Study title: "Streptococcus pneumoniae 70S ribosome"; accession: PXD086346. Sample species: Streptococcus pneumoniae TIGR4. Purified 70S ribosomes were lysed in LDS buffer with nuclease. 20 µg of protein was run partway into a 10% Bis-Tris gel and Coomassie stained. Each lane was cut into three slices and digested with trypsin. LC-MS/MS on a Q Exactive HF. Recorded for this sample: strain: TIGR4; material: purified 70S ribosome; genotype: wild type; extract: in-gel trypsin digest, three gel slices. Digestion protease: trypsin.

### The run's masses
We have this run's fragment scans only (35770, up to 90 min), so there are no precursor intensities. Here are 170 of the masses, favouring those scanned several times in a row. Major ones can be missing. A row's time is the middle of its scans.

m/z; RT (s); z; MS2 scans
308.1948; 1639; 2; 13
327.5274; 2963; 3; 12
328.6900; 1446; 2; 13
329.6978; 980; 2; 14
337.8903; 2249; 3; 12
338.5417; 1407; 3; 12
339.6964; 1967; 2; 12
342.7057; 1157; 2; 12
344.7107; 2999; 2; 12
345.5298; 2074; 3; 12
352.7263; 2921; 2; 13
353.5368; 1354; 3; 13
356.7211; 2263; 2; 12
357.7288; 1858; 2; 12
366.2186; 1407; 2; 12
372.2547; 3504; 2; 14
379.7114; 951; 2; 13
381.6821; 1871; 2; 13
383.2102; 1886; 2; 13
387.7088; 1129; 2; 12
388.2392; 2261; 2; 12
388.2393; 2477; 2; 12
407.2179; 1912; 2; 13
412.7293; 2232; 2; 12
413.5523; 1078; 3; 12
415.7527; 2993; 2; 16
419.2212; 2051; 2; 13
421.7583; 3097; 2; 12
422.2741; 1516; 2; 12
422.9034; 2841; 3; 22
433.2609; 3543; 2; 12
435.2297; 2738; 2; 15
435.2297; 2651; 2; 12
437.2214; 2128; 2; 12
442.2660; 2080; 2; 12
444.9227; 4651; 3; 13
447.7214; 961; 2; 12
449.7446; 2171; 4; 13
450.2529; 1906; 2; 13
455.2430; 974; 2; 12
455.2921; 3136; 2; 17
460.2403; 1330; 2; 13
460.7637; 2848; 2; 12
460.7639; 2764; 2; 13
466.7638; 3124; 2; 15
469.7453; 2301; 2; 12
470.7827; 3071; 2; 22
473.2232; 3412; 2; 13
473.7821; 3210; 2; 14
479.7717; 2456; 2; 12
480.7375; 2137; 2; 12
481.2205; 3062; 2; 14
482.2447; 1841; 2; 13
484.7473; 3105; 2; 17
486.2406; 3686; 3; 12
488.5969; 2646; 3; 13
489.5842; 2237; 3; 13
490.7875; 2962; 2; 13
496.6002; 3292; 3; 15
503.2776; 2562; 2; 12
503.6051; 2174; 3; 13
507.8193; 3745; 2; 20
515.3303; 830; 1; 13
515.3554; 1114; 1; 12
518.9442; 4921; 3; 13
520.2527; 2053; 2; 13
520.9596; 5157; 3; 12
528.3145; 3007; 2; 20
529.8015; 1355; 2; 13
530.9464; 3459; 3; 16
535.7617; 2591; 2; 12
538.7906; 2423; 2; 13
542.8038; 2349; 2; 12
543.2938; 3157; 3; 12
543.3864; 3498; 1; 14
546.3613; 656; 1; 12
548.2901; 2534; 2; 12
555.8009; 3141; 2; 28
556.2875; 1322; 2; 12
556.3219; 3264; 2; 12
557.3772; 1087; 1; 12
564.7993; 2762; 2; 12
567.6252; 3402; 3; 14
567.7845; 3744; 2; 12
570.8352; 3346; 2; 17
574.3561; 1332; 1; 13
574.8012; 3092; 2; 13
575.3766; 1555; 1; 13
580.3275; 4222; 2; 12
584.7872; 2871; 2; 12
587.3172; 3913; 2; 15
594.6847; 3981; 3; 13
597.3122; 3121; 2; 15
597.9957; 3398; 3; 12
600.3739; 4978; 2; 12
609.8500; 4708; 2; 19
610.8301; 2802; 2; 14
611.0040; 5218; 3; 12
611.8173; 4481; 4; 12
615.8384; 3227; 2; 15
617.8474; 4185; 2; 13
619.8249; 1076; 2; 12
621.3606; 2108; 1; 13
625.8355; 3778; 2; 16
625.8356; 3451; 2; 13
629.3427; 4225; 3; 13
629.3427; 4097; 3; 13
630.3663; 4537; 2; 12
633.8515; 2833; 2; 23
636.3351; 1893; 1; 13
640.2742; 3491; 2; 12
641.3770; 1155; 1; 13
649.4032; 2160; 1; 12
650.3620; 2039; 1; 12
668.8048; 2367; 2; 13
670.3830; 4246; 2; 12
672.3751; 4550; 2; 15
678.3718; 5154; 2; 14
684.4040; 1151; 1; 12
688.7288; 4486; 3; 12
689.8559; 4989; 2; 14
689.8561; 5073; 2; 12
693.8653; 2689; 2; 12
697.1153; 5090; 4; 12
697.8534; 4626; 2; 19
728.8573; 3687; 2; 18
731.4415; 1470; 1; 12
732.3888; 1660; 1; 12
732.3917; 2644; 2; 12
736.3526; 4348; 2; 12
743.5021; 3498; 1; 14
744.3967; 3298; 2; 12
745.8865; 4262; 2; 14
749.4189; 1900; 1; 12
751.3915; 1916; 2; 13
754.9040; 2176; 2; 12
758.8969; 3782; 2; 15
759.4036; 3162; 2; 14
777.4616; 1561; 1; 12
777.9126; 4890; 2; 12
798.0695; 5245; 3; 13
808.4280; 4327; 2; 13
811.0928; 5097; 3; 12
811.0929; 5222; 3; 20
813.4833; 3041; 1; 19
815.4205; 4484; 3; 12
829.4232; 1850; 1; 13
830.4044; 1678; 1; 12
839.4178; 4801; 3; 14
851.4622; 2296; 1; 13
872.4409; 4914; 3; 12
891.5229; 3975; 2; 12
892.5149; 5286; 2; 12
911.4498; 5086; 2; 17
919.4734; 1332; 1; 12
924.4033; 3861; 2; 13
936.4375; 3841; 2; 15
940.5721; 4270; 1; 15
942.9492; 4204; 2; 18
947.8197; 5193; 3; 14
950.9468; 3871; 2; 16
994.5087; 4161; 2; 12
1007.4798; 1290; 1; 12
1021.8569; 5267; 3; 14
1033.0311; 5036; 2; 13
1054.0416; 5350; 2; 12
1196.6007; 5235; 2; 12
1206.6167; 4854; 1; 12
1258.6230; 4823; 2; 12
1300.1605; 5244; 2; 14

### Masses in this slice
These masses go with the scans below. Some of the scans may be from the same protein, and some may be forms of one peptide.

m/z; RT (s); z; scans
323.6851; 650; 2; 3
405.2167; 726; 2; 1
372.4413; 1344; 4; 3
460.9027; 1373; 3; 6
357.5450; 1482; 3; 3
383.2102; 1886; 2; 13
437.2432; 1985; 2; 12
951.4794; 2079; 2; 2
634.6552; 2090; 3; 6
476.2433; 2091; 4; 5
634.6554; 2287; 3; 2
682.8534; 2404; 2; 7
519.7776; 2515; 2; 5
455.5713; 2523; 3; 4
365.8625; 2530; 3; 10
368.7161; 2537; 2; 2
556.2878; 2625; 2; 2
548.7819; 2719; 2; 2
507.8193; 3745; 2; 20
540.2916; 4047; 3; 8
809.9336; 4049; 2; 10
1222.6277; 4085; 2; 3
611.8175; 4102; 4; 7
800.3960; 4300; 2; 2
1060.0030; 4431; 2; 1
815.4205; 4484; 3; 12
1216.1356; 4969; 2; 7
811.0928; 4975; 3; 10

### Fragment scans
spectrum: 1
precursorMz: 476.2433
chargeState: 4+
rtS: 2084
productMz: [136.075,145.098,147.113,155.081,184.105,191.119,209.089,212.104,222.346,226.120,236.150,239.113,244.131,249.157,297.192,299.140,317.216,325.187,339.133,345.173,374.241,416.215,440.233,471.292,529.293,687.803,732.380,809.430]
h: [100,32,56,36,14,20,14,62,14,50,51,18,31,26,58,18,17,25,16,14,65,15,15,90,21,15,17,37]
Top candidate: ATDKIYYTHSNHPGGLK
Confidence: 90%
Next best: n/a
Interpreted peaks:
147.11	y1+
317.22	y3+
374.24	y4+
471.29	y5+
236.15	y5++
809.43	y8+
416.22	b4+
529.29	b5+
155.08	b2-H2O+
145.10	a2+
212.10	int. PGG
239.11	int. TH
244.13	int. DK
325.19	int. PGGL
136.08	imm. Y

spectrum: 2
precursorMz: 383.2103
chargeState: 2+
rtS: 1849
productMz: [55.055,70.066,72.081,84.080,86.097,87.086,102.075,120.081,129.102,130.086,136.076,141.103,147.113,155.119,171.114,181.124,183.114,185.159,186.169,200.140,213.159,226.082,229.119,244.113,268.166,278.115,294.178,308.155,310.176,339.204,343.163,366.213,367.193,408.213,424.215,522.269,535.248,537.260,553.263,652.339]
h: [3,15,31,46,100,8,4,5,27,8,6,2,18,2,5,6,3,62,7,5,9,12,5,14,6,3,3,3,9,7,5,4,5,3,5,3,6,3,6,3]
Top candidate: LGDLGYK
Confidence: 85%
Next best: n/a
Interpreted peaks:
147.11	y1+
310.18	y2+
367.19	y3+
652.34	y6+
171.11	b2+
129.10	y1-H2O+
130.09	y1-NH3+
343.16	int. GDLG
84.08	imm. K-NH3
86.10	imm. L/I
136.08	imm. Y

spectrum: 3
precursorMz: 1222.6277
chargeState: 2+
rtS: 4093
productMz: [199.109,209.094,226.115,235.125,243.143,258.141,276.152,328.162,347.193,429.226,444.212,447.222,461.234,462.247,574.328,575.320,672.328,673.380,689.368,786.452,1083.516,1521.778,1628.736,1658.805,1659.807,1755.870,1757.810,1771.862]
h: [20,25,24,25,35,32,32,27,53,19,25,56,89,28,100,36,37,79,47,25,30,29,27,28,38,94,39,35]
Top candidate: NKPTFTPHTDTGDFVIVINAEK
Confidence: 90%
Next best: n/a
Interpreted peaks:
276.15	y2+
347.19	y3+
461.23	y4+
574.33	y5+
673.38	y6+
1521.78	y14+
1755.87	y16+
243.14	b2+
689.37	b6+
1658.81	b15+
1771.86	b16+
258.14	y2-H2O+
444.21	y4-NH3+
226.12	b2-NH3+
672.33	b6-NH3+
199.11	int. PT
447.22	int. PTFT
1659.81	b15+ isotope

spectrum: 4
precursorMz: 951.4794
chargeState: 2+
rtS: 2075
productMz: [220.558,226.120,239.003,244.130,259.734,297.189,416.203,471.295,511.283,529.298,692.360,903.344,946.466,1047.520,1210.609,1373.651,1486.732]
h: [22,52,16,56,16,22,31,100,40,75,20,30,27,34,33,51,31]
Top candidate: ATDKIYYTHSNHPGGLK
Confidence: 90%
Next best: n/a
Interpreted peaks:
471.30	y5+
1047.52	y10+
1210.61	y11+
1373.65	y12+
1486.73	y13+
529.30	b5+
692.36	b6+
511.28	b5-H2O+
244.13	int. DK

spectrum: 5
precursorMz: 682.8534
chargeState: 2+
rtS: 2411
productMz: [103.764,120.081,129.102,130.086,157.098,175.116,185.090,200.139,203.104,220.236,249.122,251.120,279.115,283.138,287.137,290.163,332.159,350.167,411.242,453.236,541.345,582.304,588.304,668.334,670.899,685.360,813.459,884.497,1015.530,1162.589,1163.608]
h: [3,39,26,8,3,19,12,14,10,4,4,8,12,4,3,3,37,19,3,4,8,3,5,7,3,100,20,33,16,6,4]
Top candidate: TTFMAKPGQVER
Confidence: 99%
Next best: n/a
Interpreted peaks:
175.12	y1+
588.30	y5+
685.36	y6+
813.46	y7+
884.50	y8+
1015.53	y9+
1162.59	y10+
203.10	b2+
350.17	b3+
287.14	y2-NH3+
668.33	y6-NH3+
185.09	b2-H2O+
332.16	b3-H2O+
200.14	int. AK
249.12	int. TF
251.12	int. FM-CO
279.12	int. FM
283.14	int. PGQ
120.08	imm. F

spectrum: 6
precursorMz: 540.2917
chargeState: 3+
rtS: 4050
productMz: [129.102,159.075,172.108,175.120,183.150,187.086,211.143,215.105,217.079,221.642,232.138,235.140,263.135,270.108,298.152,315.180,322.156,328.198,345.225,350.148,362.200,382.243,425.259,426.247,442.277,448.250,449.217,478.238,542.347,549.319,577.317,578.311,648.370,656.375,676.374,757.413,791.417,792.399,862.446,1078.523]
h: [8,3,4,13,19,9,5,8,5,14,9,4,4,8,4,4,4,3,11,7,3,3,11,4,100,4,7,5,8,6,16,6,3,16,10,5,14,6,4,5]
Top candidate: KWYVVDATDVPLGR
Confidence: 99%
Next best: n/a
Interpreted peaks:
175.12	y1+
232.14	y2+
345.23	y3+
442.28	y4+
221.64	y4++
656.38	y6+
757.41	y7+
315.18	b2+
478.24	b3+
577.32	b4+
676.37	b5+
791.42	b6+
862.45	b7+
1078.52	b9+
328.20	y3-NH3+
425.26	y4-NH3+
298.15	b2-NH3+
549.32	a4+
183.15	int. PL-CO
211.14	int. PL
322.16	int. WY-CO
350.15	int. WY
449.22	int. WYV

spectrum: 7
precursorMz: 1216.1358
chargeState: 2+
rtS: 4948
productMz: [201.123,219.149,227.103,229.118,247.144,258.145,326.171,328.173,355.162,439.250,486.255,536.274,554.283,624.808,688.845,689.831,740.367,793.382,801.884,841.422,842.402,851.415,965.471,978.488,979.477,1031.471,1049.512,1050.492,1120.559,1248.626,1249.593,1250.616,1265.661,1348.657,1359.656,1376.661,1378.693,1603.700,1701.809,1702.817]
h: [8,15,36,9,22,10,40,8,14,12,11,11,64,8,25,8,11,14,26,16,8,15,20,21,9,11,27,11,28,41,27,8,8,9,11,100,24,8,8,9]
Top candidate: VFVGAEHTHAAQQPEVLDISGLI
Confidence: 99%
Next best: n/a
Interpreted peaks:
247.14	b2+
740.37	b7+
841.42	b8+
978.49	b9+
1049.51	b10+
1120.56	b11+
1248.63	b12+
624.81	b12++
1376.66	b13+
688.85	b13++
801.88	b15++
1701.81	b16+
851.42	b16++
965.47	b18++
1359.66	b13-NH3+
793.38	b15-NH3++
842.40	b16-H2O++
219.15	a2+
201.12	int. IS
227.10	int. PE
229.12	int. EV
258.15	int. ISG
326.17	int. PEV
355.16	int. QPE
439.25	int. PEVL
554.28	int. PEVLD
1702.82	b16+ isotope

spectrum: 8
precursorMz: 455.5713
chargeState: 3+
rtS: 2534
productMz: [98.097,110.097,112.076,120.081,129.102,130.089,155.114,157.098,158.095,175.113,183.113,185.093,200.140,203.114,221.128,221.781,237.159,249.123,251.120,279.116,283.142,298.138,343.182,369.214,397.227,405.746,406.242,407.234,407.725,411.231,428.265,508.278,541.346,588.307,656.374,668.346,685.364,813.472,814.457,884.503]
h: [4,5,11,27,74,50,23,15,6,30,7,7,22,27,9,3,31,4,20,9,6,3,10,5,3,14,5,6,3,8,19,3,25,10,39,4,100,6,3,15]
Same neutral mass as scan 5, at another charge, but 2 min later. Recurring here: that scan's y5+, y6+, y7+ and y8+.
Top candidate: TTFMAKPGQVER
Confidence: 90%
Next best: n/a
Interpreted peaks:
588.31	y5+
685.36	y6+
343.18	y6++
813.47	y7+
407.23	y7++
884.50	y8+
508.28	y9++
158.10	y1-NH3+
668.35	y6-NH3+
185.09	b2-H2O+
283.14	int. PGQ
120.08	imm. F

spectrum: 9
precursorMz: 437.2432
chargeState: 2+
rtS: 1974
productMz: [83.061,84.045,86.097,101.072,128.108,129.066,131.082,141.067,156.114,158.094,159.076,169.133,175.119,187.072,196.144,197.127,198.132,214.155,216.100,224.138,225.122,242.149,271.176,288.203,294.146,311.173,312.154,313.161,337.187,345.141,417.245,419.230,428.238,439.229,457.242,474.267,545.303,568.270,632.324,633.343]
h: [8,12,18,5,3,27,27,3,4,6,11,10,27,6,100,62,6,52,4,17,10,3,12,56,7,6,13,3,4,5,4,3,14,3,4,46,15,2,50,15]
Top candidate: QISAGELR
Confidence: 99%
Next best: n/a
Interpreted peaks:
175.12	y1+
288.20	y2+
417.25	y3+
474.27	y4+
545.30	y5+
242.15	b2+
457.24	b5+
158.09	y1-NH3+
271.18	y2-NH3+
224.14	b2-H2O+
225.12	b2-NH3+
311.17	b3-H2O+
312.15	b3-NH3+
439.23	b5-H2O+
568.27	b6-H2O+
101.07	a1+
214.16	a2+
428.24	p-H2O++
129.07	int. AG
131.08	int. SA-CO
141.07	int. SA-H2O
159.08	int. SA
187.07	int. GE
216.10	int. SAG
345.14	int. SAGE
84.05	imm. E-H2O
86.10	imm. L/I

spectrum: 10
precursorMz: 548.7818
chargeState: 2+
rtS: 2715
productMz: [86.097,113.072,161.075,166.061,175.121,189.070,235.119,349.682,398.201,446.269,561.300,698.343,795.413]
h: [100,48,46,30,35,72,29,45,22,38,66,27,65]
Top candidate: GMLPHN(+0.98)TLGR
Confidence: 98%
Next best: n/a
Interpreted peaks:
175.12	y1+
446.27	y4+
561.30	y5+
349.68	y6++
795.41	y7+
189.07	b2+
161.08	a2+
235.12	int. PH
86.10	imm. L/I

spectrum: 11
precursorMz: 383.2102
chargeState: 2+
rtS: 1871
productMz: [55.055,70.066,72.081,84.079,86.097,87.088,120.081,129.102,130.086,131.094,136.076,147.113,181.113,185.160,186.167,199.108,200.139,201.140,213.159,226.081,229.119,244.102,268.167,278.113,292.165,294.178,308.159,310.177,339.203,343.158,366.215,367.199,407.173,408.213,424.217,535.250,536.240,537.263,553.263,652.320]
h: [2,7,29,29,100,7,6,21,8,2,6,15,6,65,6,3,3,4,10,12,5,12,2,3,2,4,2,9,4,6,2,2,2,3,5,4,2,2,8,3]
Same precursor as scan 2 and at about the same time. The peaks in common include scan 2's y1+, y2+ and y3+.
Top candidate: LGDLGYK
Confidence: 75%
Next best: n/a
Interpreted peaks:
147.11	y1+
310.18	y2+
367.20	y3+
652.32	y6+
129.10	y1-H2O+
130.09	y1-NH3+
292.17	y2-H2O+
343.16	int. GDLG
86.10	imm. L/I
136.08	imm. Y

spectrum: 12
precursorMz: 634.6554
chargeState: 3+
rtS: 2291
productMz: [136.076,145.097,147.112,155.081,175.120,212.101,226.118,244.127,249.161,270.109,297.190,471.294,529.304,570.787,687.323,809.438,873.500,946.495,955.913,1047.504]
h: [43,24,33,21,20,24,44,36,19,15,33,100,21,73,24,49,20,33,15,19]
Same neutral mass as scan 1, in a different charge state, but 3 min later. Shared peaks include scan 1's b5+, y1+, y5+ and y8+.
Top candidate: ATDKIYYTHSNHPGGLK
Confidence: 90%
Next best: n/a
Interpreted peaks:
147.11	y1+
471.29	y5+
809.44	y8+
946.50	y9+
687.32	y12++
529.30	b5+
155.08	b2-H2O+
270.11	b3-H2O+
145.10	a2+
136.08	imm. Y

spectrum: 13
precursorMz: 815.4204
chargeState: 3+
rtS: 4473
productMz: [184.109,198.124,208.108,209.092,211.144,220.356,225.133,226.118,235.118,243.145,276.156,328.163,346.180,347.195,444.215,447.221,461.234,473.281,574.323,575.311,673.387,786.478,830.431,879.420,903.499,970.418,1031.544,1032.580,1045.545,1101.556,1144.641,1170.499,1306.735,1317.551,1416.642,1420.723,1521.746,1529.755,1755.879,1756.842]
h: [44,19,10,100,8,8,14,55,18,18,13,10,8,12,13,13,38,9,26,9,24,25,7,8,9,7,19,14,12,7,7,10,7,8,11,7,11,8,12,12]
The same neutral mass as scan 3, at another charge, but 6 min later. Recurring here: that scan's b2+, y2+, y3+, y4+, y5+, y6+ and y16+.
Top candidate: NKPTFTPHTDTGDFVIVINAEK
Confidence: 90%
Next best: n/a
Interpreted peaks:
276.16	y2+
347.20	y3+
461.23	y4+
574.32	y5+
673.39	y6+
786.48	y7+
1420.72	y13+
1755.88	y16+
1101.56	y20++
243.15	b2+
444.22	y4-NH3+
225.13	b2-H2O+
226.12	b2-NH3+
447.22	int. PTFT

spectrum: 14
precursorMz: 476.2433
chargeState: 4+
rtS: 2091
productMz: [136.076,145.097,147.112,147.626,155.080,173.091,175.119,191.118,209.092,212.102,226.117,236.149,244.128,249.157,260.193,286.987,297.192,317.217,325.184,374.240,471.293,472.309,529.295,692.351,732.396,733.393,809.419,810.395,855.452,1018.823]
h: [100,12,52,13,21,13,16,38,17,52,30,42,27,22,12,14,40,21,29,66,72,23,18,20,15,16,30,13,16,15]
The same precursor as scan 1 and at about the same time. Recurring here: that scan's b5+, y1+, y3+, y4+, y5+, y5++ and y8+.
Top candidate: ATDKIYYTHSNHPGGLK
Confidence: 99%
Next best: n/a
Interpreted peaks:
147.11	y1+
260.19	y2+
317.22	y3+
374.24	y4+
471.29	y5+
236.15	y5++
809.42	y8+
173.09	b2+
529.30	b5+
692.35	b6+
155.08	b2-H2O+
145.10	a2+
212.10	int. PGG
244.13	int. DK
325.18	int. PGGL
136.08	imm. Y

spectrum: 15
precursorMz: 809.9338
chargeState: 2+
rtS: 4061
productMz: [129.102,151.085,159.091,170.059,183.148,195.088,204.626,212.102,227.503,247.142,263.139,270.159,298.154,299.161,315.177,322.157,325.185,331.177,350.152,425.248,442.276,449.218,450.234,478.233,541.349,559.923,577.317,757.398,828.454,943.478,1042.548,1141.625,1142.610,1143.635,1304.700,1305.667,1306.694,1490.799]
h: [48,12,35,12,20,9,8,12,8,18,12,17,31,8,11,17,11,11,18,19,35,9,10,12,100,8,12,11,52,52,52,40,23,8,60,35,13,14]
The same neutral mass as scan 6, in a different charge state and at about the same time. Recurring here: scan 6's b2+, b4+ and y4+.
Top candidate: KWYVVDATDVPLGR
Confidence: 99%
Next best: n/a
Interpreted peaks:
442.28	y4+
541.35	y5+
828.45	y8+
943.48	y9+
1042.55	y10+
1141.63	y11+
1304.70	y12+
315.18	b2+
577.32	b4+
425.25	y4-NH3+
298.15	b2-NH3+
263.14	int. YV
350.15	int. WY
449.22	int. WYV
159.09	imm. W

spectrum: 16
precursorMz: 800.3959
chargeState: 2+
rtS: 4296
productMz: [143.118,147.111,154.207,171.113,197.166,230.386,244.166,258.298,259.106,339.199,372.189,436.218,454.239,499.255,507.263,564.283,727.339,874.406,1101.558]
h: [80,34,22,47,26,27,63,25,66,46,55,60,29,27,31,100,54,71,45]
Top candidate: GLDNVNLFYGAGTMK
Confidence: 99%
Next best: n/a
Interpreted peaks:
147.11	y1+
436.22	y4+
507.26	y5+
564.28	y6+
727.34	y7+
874.41	y8+
1101.56	y10+
171.11	b2+
499.26	b5+
143.12	a2+

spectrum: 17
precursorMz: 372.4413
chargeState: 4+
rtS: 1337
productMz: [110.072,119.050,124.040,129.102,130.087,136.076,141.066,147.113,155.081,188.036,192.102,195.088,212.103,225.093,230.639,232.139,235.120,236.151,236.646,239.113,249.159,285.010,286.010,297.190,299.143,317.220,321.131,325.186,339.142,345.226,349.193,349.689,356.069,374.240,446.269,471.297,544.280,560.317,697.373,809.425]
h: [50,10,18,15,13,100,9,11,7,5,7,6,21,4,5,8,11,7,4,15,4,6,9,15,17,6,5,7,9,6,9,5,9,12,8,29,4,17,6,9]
Relative to scan 1, this peptide measures about 415.21 Da lighter. Shared peaks include that scan's y1+, y3+, y4+, y5+, y5++ and y8+.
Top candidate: IYYTHSNHPGGLK
Confidence: 90%
Next best: n/a
Interpreted peaks:
147.11	y1+
317.22	y3+
374.24	y4+
471.30	y5+
236.15	y5++
809.43	y8+
129.10	y1-H2O+
130.09	y1-NH3+
249.16	a2+
155.08	int. PG
212.10	int. PGG
235.12	int. HP
239.11	int. TH
321.13	int. HSN-H2O
325.19	int. PGGL
339.14	int. HSN
110.07	imm. H
136.08	imm. Y

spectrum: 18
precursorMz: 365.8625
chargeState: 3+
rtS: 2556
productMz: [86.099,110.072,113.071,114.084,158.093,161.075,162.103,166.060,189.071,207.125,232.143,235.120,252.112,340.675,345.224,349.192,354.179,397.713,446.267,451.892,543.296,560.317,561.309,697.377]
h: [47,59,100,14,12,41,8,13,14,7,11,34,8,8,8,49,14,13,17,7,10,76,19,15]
Compared with scan 10, this peptide measures about 0.98 Da lighter. Recurring here: scan 10's b2+ and y4+. Shifted by that mass, divided by the ion's charge: that scan's y5+ to 560.32, y6++ to 349.19.
Top candidate: GMLPHNTLGR
Confidence: 99%
Next best: n/a
Interpreted peaks:
232.14	y2+
345.22	y3+
446.27	y4+
560.32	y5+
697.38	y6+
349.19	y6++
397.71	y7++
189.07	b2+
158.09	y1-NH3+
543.30	y5-NH3+
340.68	y6-NH3++
161.08	a2+
207.13	int. PH-CO
235.12	int. PH
252.11	int. HN
86.10	imm. L/I
110.07	imm. H

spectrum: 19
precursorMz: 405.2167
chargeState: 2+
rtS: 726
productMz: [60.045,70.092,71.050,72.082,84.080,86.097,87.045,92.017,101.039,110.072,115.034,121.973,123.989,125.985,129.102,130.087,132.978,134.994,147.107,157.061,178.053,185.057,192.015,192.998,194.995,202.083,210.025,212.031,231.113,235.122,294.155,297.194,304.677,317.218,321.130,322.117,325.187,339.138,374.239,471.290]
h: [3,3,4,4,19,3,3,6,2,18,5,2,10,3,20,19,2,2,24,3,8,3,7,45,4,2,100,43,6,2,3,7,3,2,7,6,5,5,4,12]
Relative to scan 17, this peptide measures about 677.32 Da lighter. Shared peaks include that scan's y3+, y4+ and y5+.
Top candidate: SNHPGGLK
Confidence: 98%
Next best: n/a
Interpreted peaks:
317.22	y3+
374.24	y4+
471.29	y5+
304.68	y6++
202.08	b2+
339.14	b3+
129.10	y1-H2O+
130.09	y1-NH3+
185.06	b2-NH3+
321.13	b3-H2O+
322.12	b3-NH3+
60.05	a1+
325.19	int. PGGL
84.08	imm. K-NH3
86.10	imm. L/I
110.07	imm. H

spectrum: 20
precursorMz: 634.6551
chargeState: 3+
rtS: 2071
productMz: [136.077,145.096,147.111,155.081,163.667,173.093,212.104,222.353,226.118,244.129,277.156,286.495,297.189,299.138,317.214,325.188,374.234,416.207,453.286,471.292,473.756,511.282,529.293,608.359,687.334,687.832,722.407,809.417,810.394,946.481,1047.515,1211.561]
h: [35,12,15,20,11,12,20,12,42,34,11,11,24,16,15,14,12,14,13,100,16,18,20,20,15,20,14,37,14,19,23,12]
The same neutral mass as scan 1, at another charge and at about the same time. Recurring here: that scan's b4+, b5+, y1+, y3+, y4+, y5+ and y8+.
Top candidate: ATDKIYYTHSNHPGGLK
Confidence: 99%
Next best: n/a
Interpreted peaks:
147.11	y1+
317.21	y3+
374.23	y4+
471.29	y5+
608.36	y6+
722.41	y7+
809.42	y8+
946.48	y9+
1047.52	y10+
687.33	y12++
173.09	b2+
416.21	b4+
529.29	b5+
155.08	b2-H2O+
511.28	b5-H2O+
145.10	a2+
244.13	int. DK
136.08	imm. Y
687.83	y12++ isotope

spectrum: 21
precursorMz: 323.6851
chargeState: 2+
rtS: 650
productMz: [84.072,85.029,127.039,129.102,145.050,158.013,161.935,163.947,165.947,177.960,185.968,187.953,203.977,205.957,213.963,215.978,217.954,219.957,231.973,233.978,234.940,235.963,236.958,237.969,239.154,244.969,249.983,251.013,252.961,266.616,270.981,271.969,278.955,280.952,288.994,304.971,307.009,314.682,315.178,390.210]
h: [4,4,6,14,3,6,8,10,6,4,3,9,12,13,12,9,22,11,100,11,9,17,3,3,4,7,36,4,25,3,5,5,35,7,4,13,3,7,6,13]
Top candidate: no confident match

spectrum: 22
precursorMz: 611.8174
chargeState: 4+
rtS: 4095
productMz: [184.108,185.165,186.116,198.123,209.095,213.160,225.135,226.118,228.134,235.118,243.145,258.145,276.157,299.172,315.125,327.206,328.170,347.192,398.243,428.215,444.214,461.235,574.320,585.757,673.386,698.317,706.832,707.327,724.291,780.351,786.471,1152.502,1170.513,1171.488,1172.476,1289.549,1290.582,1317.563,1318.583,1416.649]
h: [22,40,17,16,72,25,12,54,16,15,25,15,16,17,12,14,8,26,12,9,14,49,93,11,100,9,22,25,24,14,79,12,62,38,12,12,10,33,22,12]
The same neutral mass as scan 3, in a different charge state and at about the same time. The peaks in common include that scan's b2+, y2+, y3+, y4+, y5+ and y6+.
Top candidate: NKPTFTPHTDTGDFVIVINAEK
Confidence: 90%
Next best: n/a
Interpreted peaks:
276.16	y2+
347.19	y3+
461.24	y4+
574.32	y5+
673.39	y6+
786.47	y7+
243.15	b2+
706.83	b13++
258.15	y2-H2O+
225.14	b2-H2O+
226.12	b2-NH3+
698.32	b13-NH3++
185.17	int. VI-CO
213.16	int. VI
228.13	int. IN
235.12	int. PH
299.17	int. INA
428.22	int. INAE
707.33	b13++ isotope

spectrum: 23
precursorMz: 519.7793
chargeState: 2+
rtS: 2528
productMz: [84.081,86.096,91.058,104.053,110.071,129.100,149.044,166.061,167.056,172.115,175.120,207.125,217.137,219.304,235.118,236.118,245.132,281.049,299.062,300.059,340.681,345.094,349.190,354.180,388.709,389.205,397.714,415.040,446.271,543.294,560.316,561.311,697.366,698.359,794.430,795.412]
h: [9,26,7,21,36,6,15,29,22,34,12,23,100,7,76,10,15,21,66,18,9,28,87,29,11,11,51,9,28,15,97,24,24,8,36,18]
Relative to scan 18, the neutral mass is about 57.02 Da lighter. Shared peaks include scan 18's y4+, y5+, y6+, y6++ and y7++. Shifted by that mass: scan 18's y2+ to 175.12 (y1+ here).
Top candidate: MLPHNTLGR
Confidence: 99%
Next best: n/a
Interpreted peaks:
175.12	y1+
446.27	y4+
560.32	y5+
697.37	y6+
349.19	y6++
794.43	y7+
397.71	y7++
245.13	b2+
543.29	y5-NH3+
340.68	y6-NH3++
388.71	y7-H2O++
389.21	y7-NH3++
217.14	a2+
207.13	int. PH-CO
235.12	int. PH
86.10	imm. L/I
104.05	imm. M
110.07	imm. H

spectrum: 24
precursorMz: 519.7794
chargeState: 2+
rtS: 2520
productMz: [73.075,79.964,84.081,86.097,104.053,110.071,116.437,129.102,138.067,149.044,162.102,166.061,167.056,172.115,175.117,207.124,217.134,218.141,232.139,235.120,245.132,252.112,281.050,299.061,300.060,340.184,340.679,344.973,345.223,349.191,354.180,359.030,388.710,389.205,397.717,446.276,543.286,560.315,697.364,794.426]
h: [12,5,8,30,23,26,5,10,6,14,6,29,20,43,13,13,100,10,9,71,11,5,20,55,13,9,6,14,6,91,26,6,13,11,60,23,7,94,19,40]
The same precursor as scan 23 and at about the same time. Shared peaks include scan 23's b2+, y1+, y4+, y5+, y6+, y6++, y7+ and y7++.
Top candidate: MLPHNTLGR
Confidence: 99%
Next best: n/a
Interpreted peaks:
175.12	y1+
232.14	y2+
345.22	y3+
446.28	y4+
560.32	y5+
697.36	y6+
349.19	y6++
794.43	y7+
397.72	y7++
245.13	b2+
543.29	y5-NH3+
340.18	y6-H2O++
340.68	y6-NH3++
388.71	y7-H2O++
389.21	y7-NH3++
217.13	a2+
207.12	int. PH-CO
235.12	int. PH
86.10	imm. L/I
104.05	imm. M
110.07	imm. H

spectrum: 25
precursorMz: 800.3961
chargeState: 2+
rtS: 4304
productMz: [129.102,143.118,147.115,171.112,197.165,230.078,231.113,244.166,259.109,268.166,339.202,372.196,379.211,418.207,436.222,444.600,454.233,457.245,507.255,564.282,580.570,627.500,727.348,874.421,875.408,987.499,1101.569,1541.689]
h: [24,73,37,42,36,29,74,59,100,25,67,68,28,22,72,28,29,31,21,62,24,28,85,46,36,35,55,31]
The same precursor as scan 16 and at about the same time. The peaks in common include that scan's b2+, y1+, y4+, y5+, y6+, y7+ and y8+.
Top candidate: GLDNVNLFYGAGTMK
Confidence: 99%
Next best: n/a
Interpreted peaks:
147.12	y1+
436.22	y4+
507.26	y5+
564.28	y6+
727.35	y7+
874.42	y8+
987.50	y9+
171.11	b2+
129.10	y1-H2O+
418.21	y4-H2O+
143.12	a2+

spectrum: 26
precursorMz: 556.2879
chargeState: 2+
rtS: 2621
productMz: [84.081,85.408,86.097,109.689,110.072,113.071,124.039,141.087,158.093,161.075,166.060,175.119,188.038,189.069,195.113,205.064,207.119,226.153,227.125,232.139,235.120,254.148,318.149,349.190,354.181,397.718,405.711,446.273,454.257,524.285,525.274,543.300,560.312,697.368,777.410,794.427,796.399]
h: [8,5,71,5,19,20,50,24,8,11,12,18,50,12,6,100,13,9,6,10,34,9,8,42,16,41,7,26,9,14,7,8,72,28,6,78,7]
Against scan 18, the neutral mass is about 16.00 Da heavier. Recurring here: scan 18's y2+, y4+, y5+, y6+, y6++ and y7++. Shifted by that mass: scan 18's b2+ to 205.06.
Top candidate: GM(+15.99)LPHNTLGR
Confidence: 99%
Next best: n/a
Interpreted peaks:
175.12	y1+
232.14	y2+
446.27	y4+
560.31	y5+
697.37	y6+
349.19	y6++
794.43	y7+
397.72	y7++
454.26	y8++
205.06	b2+
318.15	b3+
158.09	y1-NH3+
777.41	y7-NH3+
254.15	b3-CH4SO+
524.29	p-CH4SO++
235.12	int. PH
86.10	imm. L/I
110.07	imm. H

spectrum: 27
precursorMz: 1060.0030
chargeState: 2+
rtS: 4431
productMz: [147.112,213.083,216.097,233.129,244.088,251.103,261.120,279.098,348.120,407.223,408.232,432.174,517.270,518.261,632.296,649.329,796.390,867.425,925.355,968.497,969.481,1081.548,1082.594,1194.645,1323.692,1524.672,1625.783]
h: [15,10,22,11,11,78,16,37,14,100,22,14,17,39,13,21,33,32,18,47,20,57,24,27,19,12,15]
Top candidate: DYSQTSNEILTAFNQPYK
Confidence: 99%
Next best: n/a
Interpreted peaks:
147.11	y1+
407.22	y3+
649.33	y5+
796.39	y6+
867.43	y7+
968.50	y8+
1081.55	y9+
1194.65	y10+
1323.69	y11+
1625.78	y14+
279.10	b2+
925.36	b8+
517.27	y4-H2O+
518.26	y4-NH3+
632.30	y5-NH3+
348.12	b3-H2O+
251.10	a2+
216.10	int. SQ
233.13	int. PY-CO
261.12	int. PY
432.17	int. TSNE

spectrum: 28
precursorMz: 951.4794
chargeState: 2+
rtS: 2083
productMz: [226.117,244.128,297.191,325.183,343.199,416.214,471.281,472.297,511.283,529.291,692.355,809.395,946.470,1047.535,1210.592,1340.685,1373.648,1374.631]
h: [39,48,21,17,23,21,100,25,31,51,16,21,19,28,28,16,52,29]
The same precursor as scan 4 and at about the same time. Shared peaks include that scan's b5+, b6+, y10+, y11+ and y12+.
Top candidate: ATDKIYYTHSNHPGGLK
Confidence: 90%
Next best: n/a
Interpreted peaks:
471.28	y5+
946.47	y9+
1047.54	y10+
1210.59	y11+
1373.65	y12+
416.21	b4+
529.29	b5+
692.36	b6+
511.28	b5-H2O+
244.13	int. DK
325.18	int. PGGL

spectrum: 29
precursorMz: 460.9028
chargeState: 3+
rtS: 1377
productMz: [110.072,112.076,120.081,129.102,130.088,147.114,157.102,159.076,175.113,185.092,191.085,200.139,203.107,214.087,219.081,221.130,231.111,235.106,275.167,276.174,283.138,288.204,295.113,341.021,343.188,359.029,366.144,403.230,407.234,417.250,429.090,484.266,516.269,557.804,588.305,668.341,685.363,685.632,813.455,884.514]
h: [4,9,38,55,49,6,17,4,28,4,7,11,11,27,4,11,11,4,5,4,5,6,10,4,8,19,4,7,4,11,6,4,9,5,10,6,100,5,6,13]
Against scan 5, this peptide measures about 15.99 Da heavier. Shared peaks include that scan's y5+, y6+ and y7+.
Top candidate: TTFM(+15.99)AKPGQVER
Confidence: 90%
Next best: n/a
Interpreted peaks:
403.23	y3+
588.31	y5+
685.36	y6+
343.19	y6++
813.46	y7+
407.23	y7++
516.27	y9++
668.34	y6-NH3+
484.27	y9-CH4SO++
185.09	b2-H2O+
283.14	int. PGQ
120.08	imm. F

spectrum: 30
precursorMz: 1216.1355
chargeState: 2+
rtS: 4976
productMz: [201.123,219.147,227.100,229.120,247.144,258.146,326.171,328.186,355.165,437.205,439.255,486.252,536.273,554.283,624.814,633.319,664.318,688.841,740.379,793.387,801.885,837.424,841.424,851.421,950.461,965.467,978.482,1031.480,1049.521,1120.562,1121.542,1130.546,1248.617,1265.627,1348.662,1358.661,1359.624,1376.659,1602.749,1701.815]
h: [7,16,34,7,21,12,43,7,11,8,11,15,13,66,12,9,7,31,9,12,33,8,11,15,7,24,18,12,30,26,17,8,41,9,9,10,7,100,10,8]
Same precursor as scan 7 and at about the same time. The peaks in common include scan 7's b12+, b12++, b13+, b13++, b15++, b16+, b16++ and b18++.
Top candidate: VFVGAEHTHAAQQPEVLDISGLI
Confidence: 99%
Next best: n/a
Interpreted peaks:
247.14	b2+
740.38	b7+
841.42	b8+
978.48	b9+
1049.52	b10+
1120.56	b11+
1248.62	b12+
624.81	b12++
1376.66	b13+
688.84	b13++
1602.75	b15+
801.89	b15++
1701.82	b16+
851.42	b16++
965.47	b18++
1358.66	b13-H2O+
1359.62	b13-NH3+
793.39	b15-NH3++
219.15	a2+
201.12	int. IS
229.12	int. EV
258.15	int. ISG
326.17	int. PEV
328.19	int. VLD
355.17	int. QPE
439.26	int. PEVL
554.28	int. PEVLD

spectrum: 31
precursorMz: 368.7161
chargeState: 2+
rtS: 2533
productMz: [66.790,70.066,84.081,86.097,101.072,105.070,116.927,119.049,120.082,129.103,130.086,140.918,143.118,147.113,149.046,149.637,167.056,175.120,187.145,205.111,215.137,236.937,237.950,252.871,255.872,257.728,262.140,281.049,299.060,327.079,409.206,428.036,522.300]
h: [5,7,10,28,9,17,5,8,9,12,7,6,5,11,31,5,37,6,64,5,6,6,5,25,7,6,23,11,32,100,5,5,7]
Top candidate: unknown

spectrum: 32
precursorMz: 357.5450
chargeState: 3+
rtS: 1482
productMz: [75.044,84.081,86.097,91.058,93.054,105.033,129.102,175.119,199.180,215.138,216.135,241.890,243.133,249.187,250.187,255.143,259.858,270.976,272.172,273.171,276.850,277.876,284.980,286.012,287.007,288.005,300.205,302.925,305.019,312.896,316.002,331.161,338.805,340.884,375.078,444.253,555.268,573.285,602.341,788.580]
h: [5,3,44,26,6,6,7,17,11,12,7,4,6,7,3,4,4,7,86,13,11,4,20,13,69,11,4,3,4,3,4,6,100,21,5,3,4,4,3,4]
Top candidate: unknown

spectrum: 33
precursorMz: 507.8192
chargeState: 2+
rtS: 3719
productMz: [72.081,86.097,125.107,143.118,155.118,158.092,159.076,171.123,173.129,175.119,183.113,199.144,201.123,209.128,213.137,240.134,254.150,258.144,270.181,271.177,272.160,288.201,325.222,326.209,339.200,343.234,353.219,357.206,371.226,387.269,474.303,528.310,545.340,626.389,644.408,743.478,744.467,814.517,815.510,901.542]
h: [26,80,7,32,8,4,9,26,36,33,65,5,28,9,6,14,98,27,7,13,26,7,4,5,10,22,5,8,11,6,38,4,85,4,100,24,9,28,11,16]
Top candidate: LSAVVASVLR
Confidence: 99%
Next best: n/a
Interpreted peaks:
175.12	y1+
288.20	y2+
387.27	y3+
474.30	y4+
545.34	y5+
644.41	y6+
743.48	y7+
814.52	y8+
901.54	y9+
201.12	b2+
272.16	b3+
371.23	b4+
158.09	y1-NH3+
271.18	y2-NH3+
528.31	y5-NH3+
183.11	b2-H2O+
254.15	b3-H2O+
353.22	b4-H2O+
173.13	a2+
343.23	a4+
159.08	int. SA
199.14	int. VV
240.13	int. SAV-H2O
258.14	int. SAV
270.18	int. AVV
72.08	imm. V
86.10	imm. L/I

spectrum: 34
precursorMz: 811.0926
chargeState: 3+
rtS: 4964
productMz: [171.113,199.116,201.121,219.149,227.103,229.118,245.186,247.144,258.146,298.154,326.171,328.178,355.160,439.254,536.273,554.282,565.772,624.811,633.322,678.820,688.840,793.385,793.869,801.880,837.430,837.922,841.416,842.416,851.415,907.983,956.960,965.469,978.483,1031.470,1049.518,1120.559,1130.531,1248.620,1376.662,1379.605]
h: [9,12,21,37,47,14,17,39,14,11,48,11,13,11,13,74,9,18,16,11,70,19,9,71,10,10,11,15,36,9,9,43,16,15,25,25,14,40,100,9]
The same neutral mass as scan 30, at another charge and at about the same time. The peaks in common include that scan's b11+, b12+, b12++, b13+, b13++, b15++, b16++ and b18++.
Top candidate: VFVGAEHTHAAQQPEVLDISGLI
Confidence: 99%
Next best: n/a
Interpreted peaks:
245.19	y2+
247.14	b2+
841.42	b8+
978.48	b9+
1049.52	b10+
1120.56	b11+
1248.62	b12+
624.81	b12++
1376.66	b13+
688.84	b13++
801.88	b15++
851.42	b16++
965.47	b18++
837.43	y16-H2O++
793.39	b15-NH3++
842.42	b16-H2O++
956.96	b18-NH3++
219.15	a2+
171.11	int. GL
201.12	int. IS
227.10	int. PE
229.12	int. EV
258.15	int. ISG
326.17	int. PEV
355.16	int. QPE
439.25	int. PEVL
554.28	int. PEVLD

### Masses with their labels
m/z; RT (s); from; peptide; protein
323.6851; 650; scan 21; unlabelled; -
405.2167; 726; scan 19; SNHPGGLK; rplM
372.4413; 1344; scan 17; IYYTHSNHPGGLK; rplM
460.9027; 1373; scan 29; TTFM(+15.99)AKPGQVER; rplM
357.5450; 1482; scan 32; unlabelled; -
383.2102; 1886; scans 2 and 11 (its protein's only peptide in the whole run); LGDLGYK; Bacteriocin-associated integral membrane protein (A0A0H2UP50) (rests on one peptide)
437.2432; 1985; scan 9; QISAGELR; rplM
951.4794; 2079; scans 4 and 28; ATDKIYYTHSNHPGGLK; rplM
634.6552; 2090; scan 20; ATDKIYYTHSNHPGGLK; rplM
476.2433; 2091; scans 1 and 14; ATDKIYYTHSNHPGGLK; rplM
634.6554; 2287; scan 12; ATDKIYYTHSNHPGGLK; rplM
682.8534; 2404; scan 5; TTFMAKPGQVER; rplM
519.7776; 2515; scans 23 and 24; MLPHNTLGR; rplM
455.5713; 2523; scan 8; TTFMAKPGQVER; rplM
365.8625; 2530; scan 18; GMLPHNTLGR; rplM
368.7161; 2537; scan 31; unlabelled; -
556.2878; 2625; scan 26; GM(+15.99)LPHNTLGR; rplM
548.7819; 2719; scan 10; GMLPHN(+0.98)TLGR; rplM
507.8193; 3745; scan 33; LSAVVASVLR; rplM
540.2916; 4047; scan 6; KWYVVDATDVPLGR; rplM
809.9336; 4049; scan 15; KWYVVDATDVPLGR; rplM
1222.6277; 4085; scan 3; NKPTFTPHTDTGDFVIVINAEK; rplM
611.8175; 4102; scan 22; NKPTFTPHTDTGDFVIVINAEK; rplM
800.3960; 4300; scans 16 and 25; GLDNVNLFYGAGTMK; srtA
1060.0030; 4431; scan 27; DYSQTSNEILTAFNQPYK; srtA
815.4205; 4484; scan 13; NKPTFTPHTDTGDFVIVINAEK; rplM
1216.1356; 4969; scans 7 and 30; VFVGAEHTHAAQQPEVLDISGLI; rplM
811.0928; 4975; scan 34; VFVGAEHTHAAQQPEVLDISGLI; rplM

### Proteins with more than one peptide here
- Scans 1, 3, 4, 5, 6, 7, 8, 9, 10, 12, 13, 14, 15, 17, 18, 19, 20, 22, 23, 24, 26, 28, 29, 30, 33 and 34: 11 peptides of Large ribosomal subunit protein uL13 (rplM, A0A0H2UNF0). These scans cover residues 4-39, 42-63, 71-95, 109-118 and 126-148 of its 148 residues.
- Scans 16, 25 and 27: 2 peptides of Sortase SrtA (srtA, A0A4J1ZA50). These scans cover residues 113-127 and 228-245 of its 248 residues.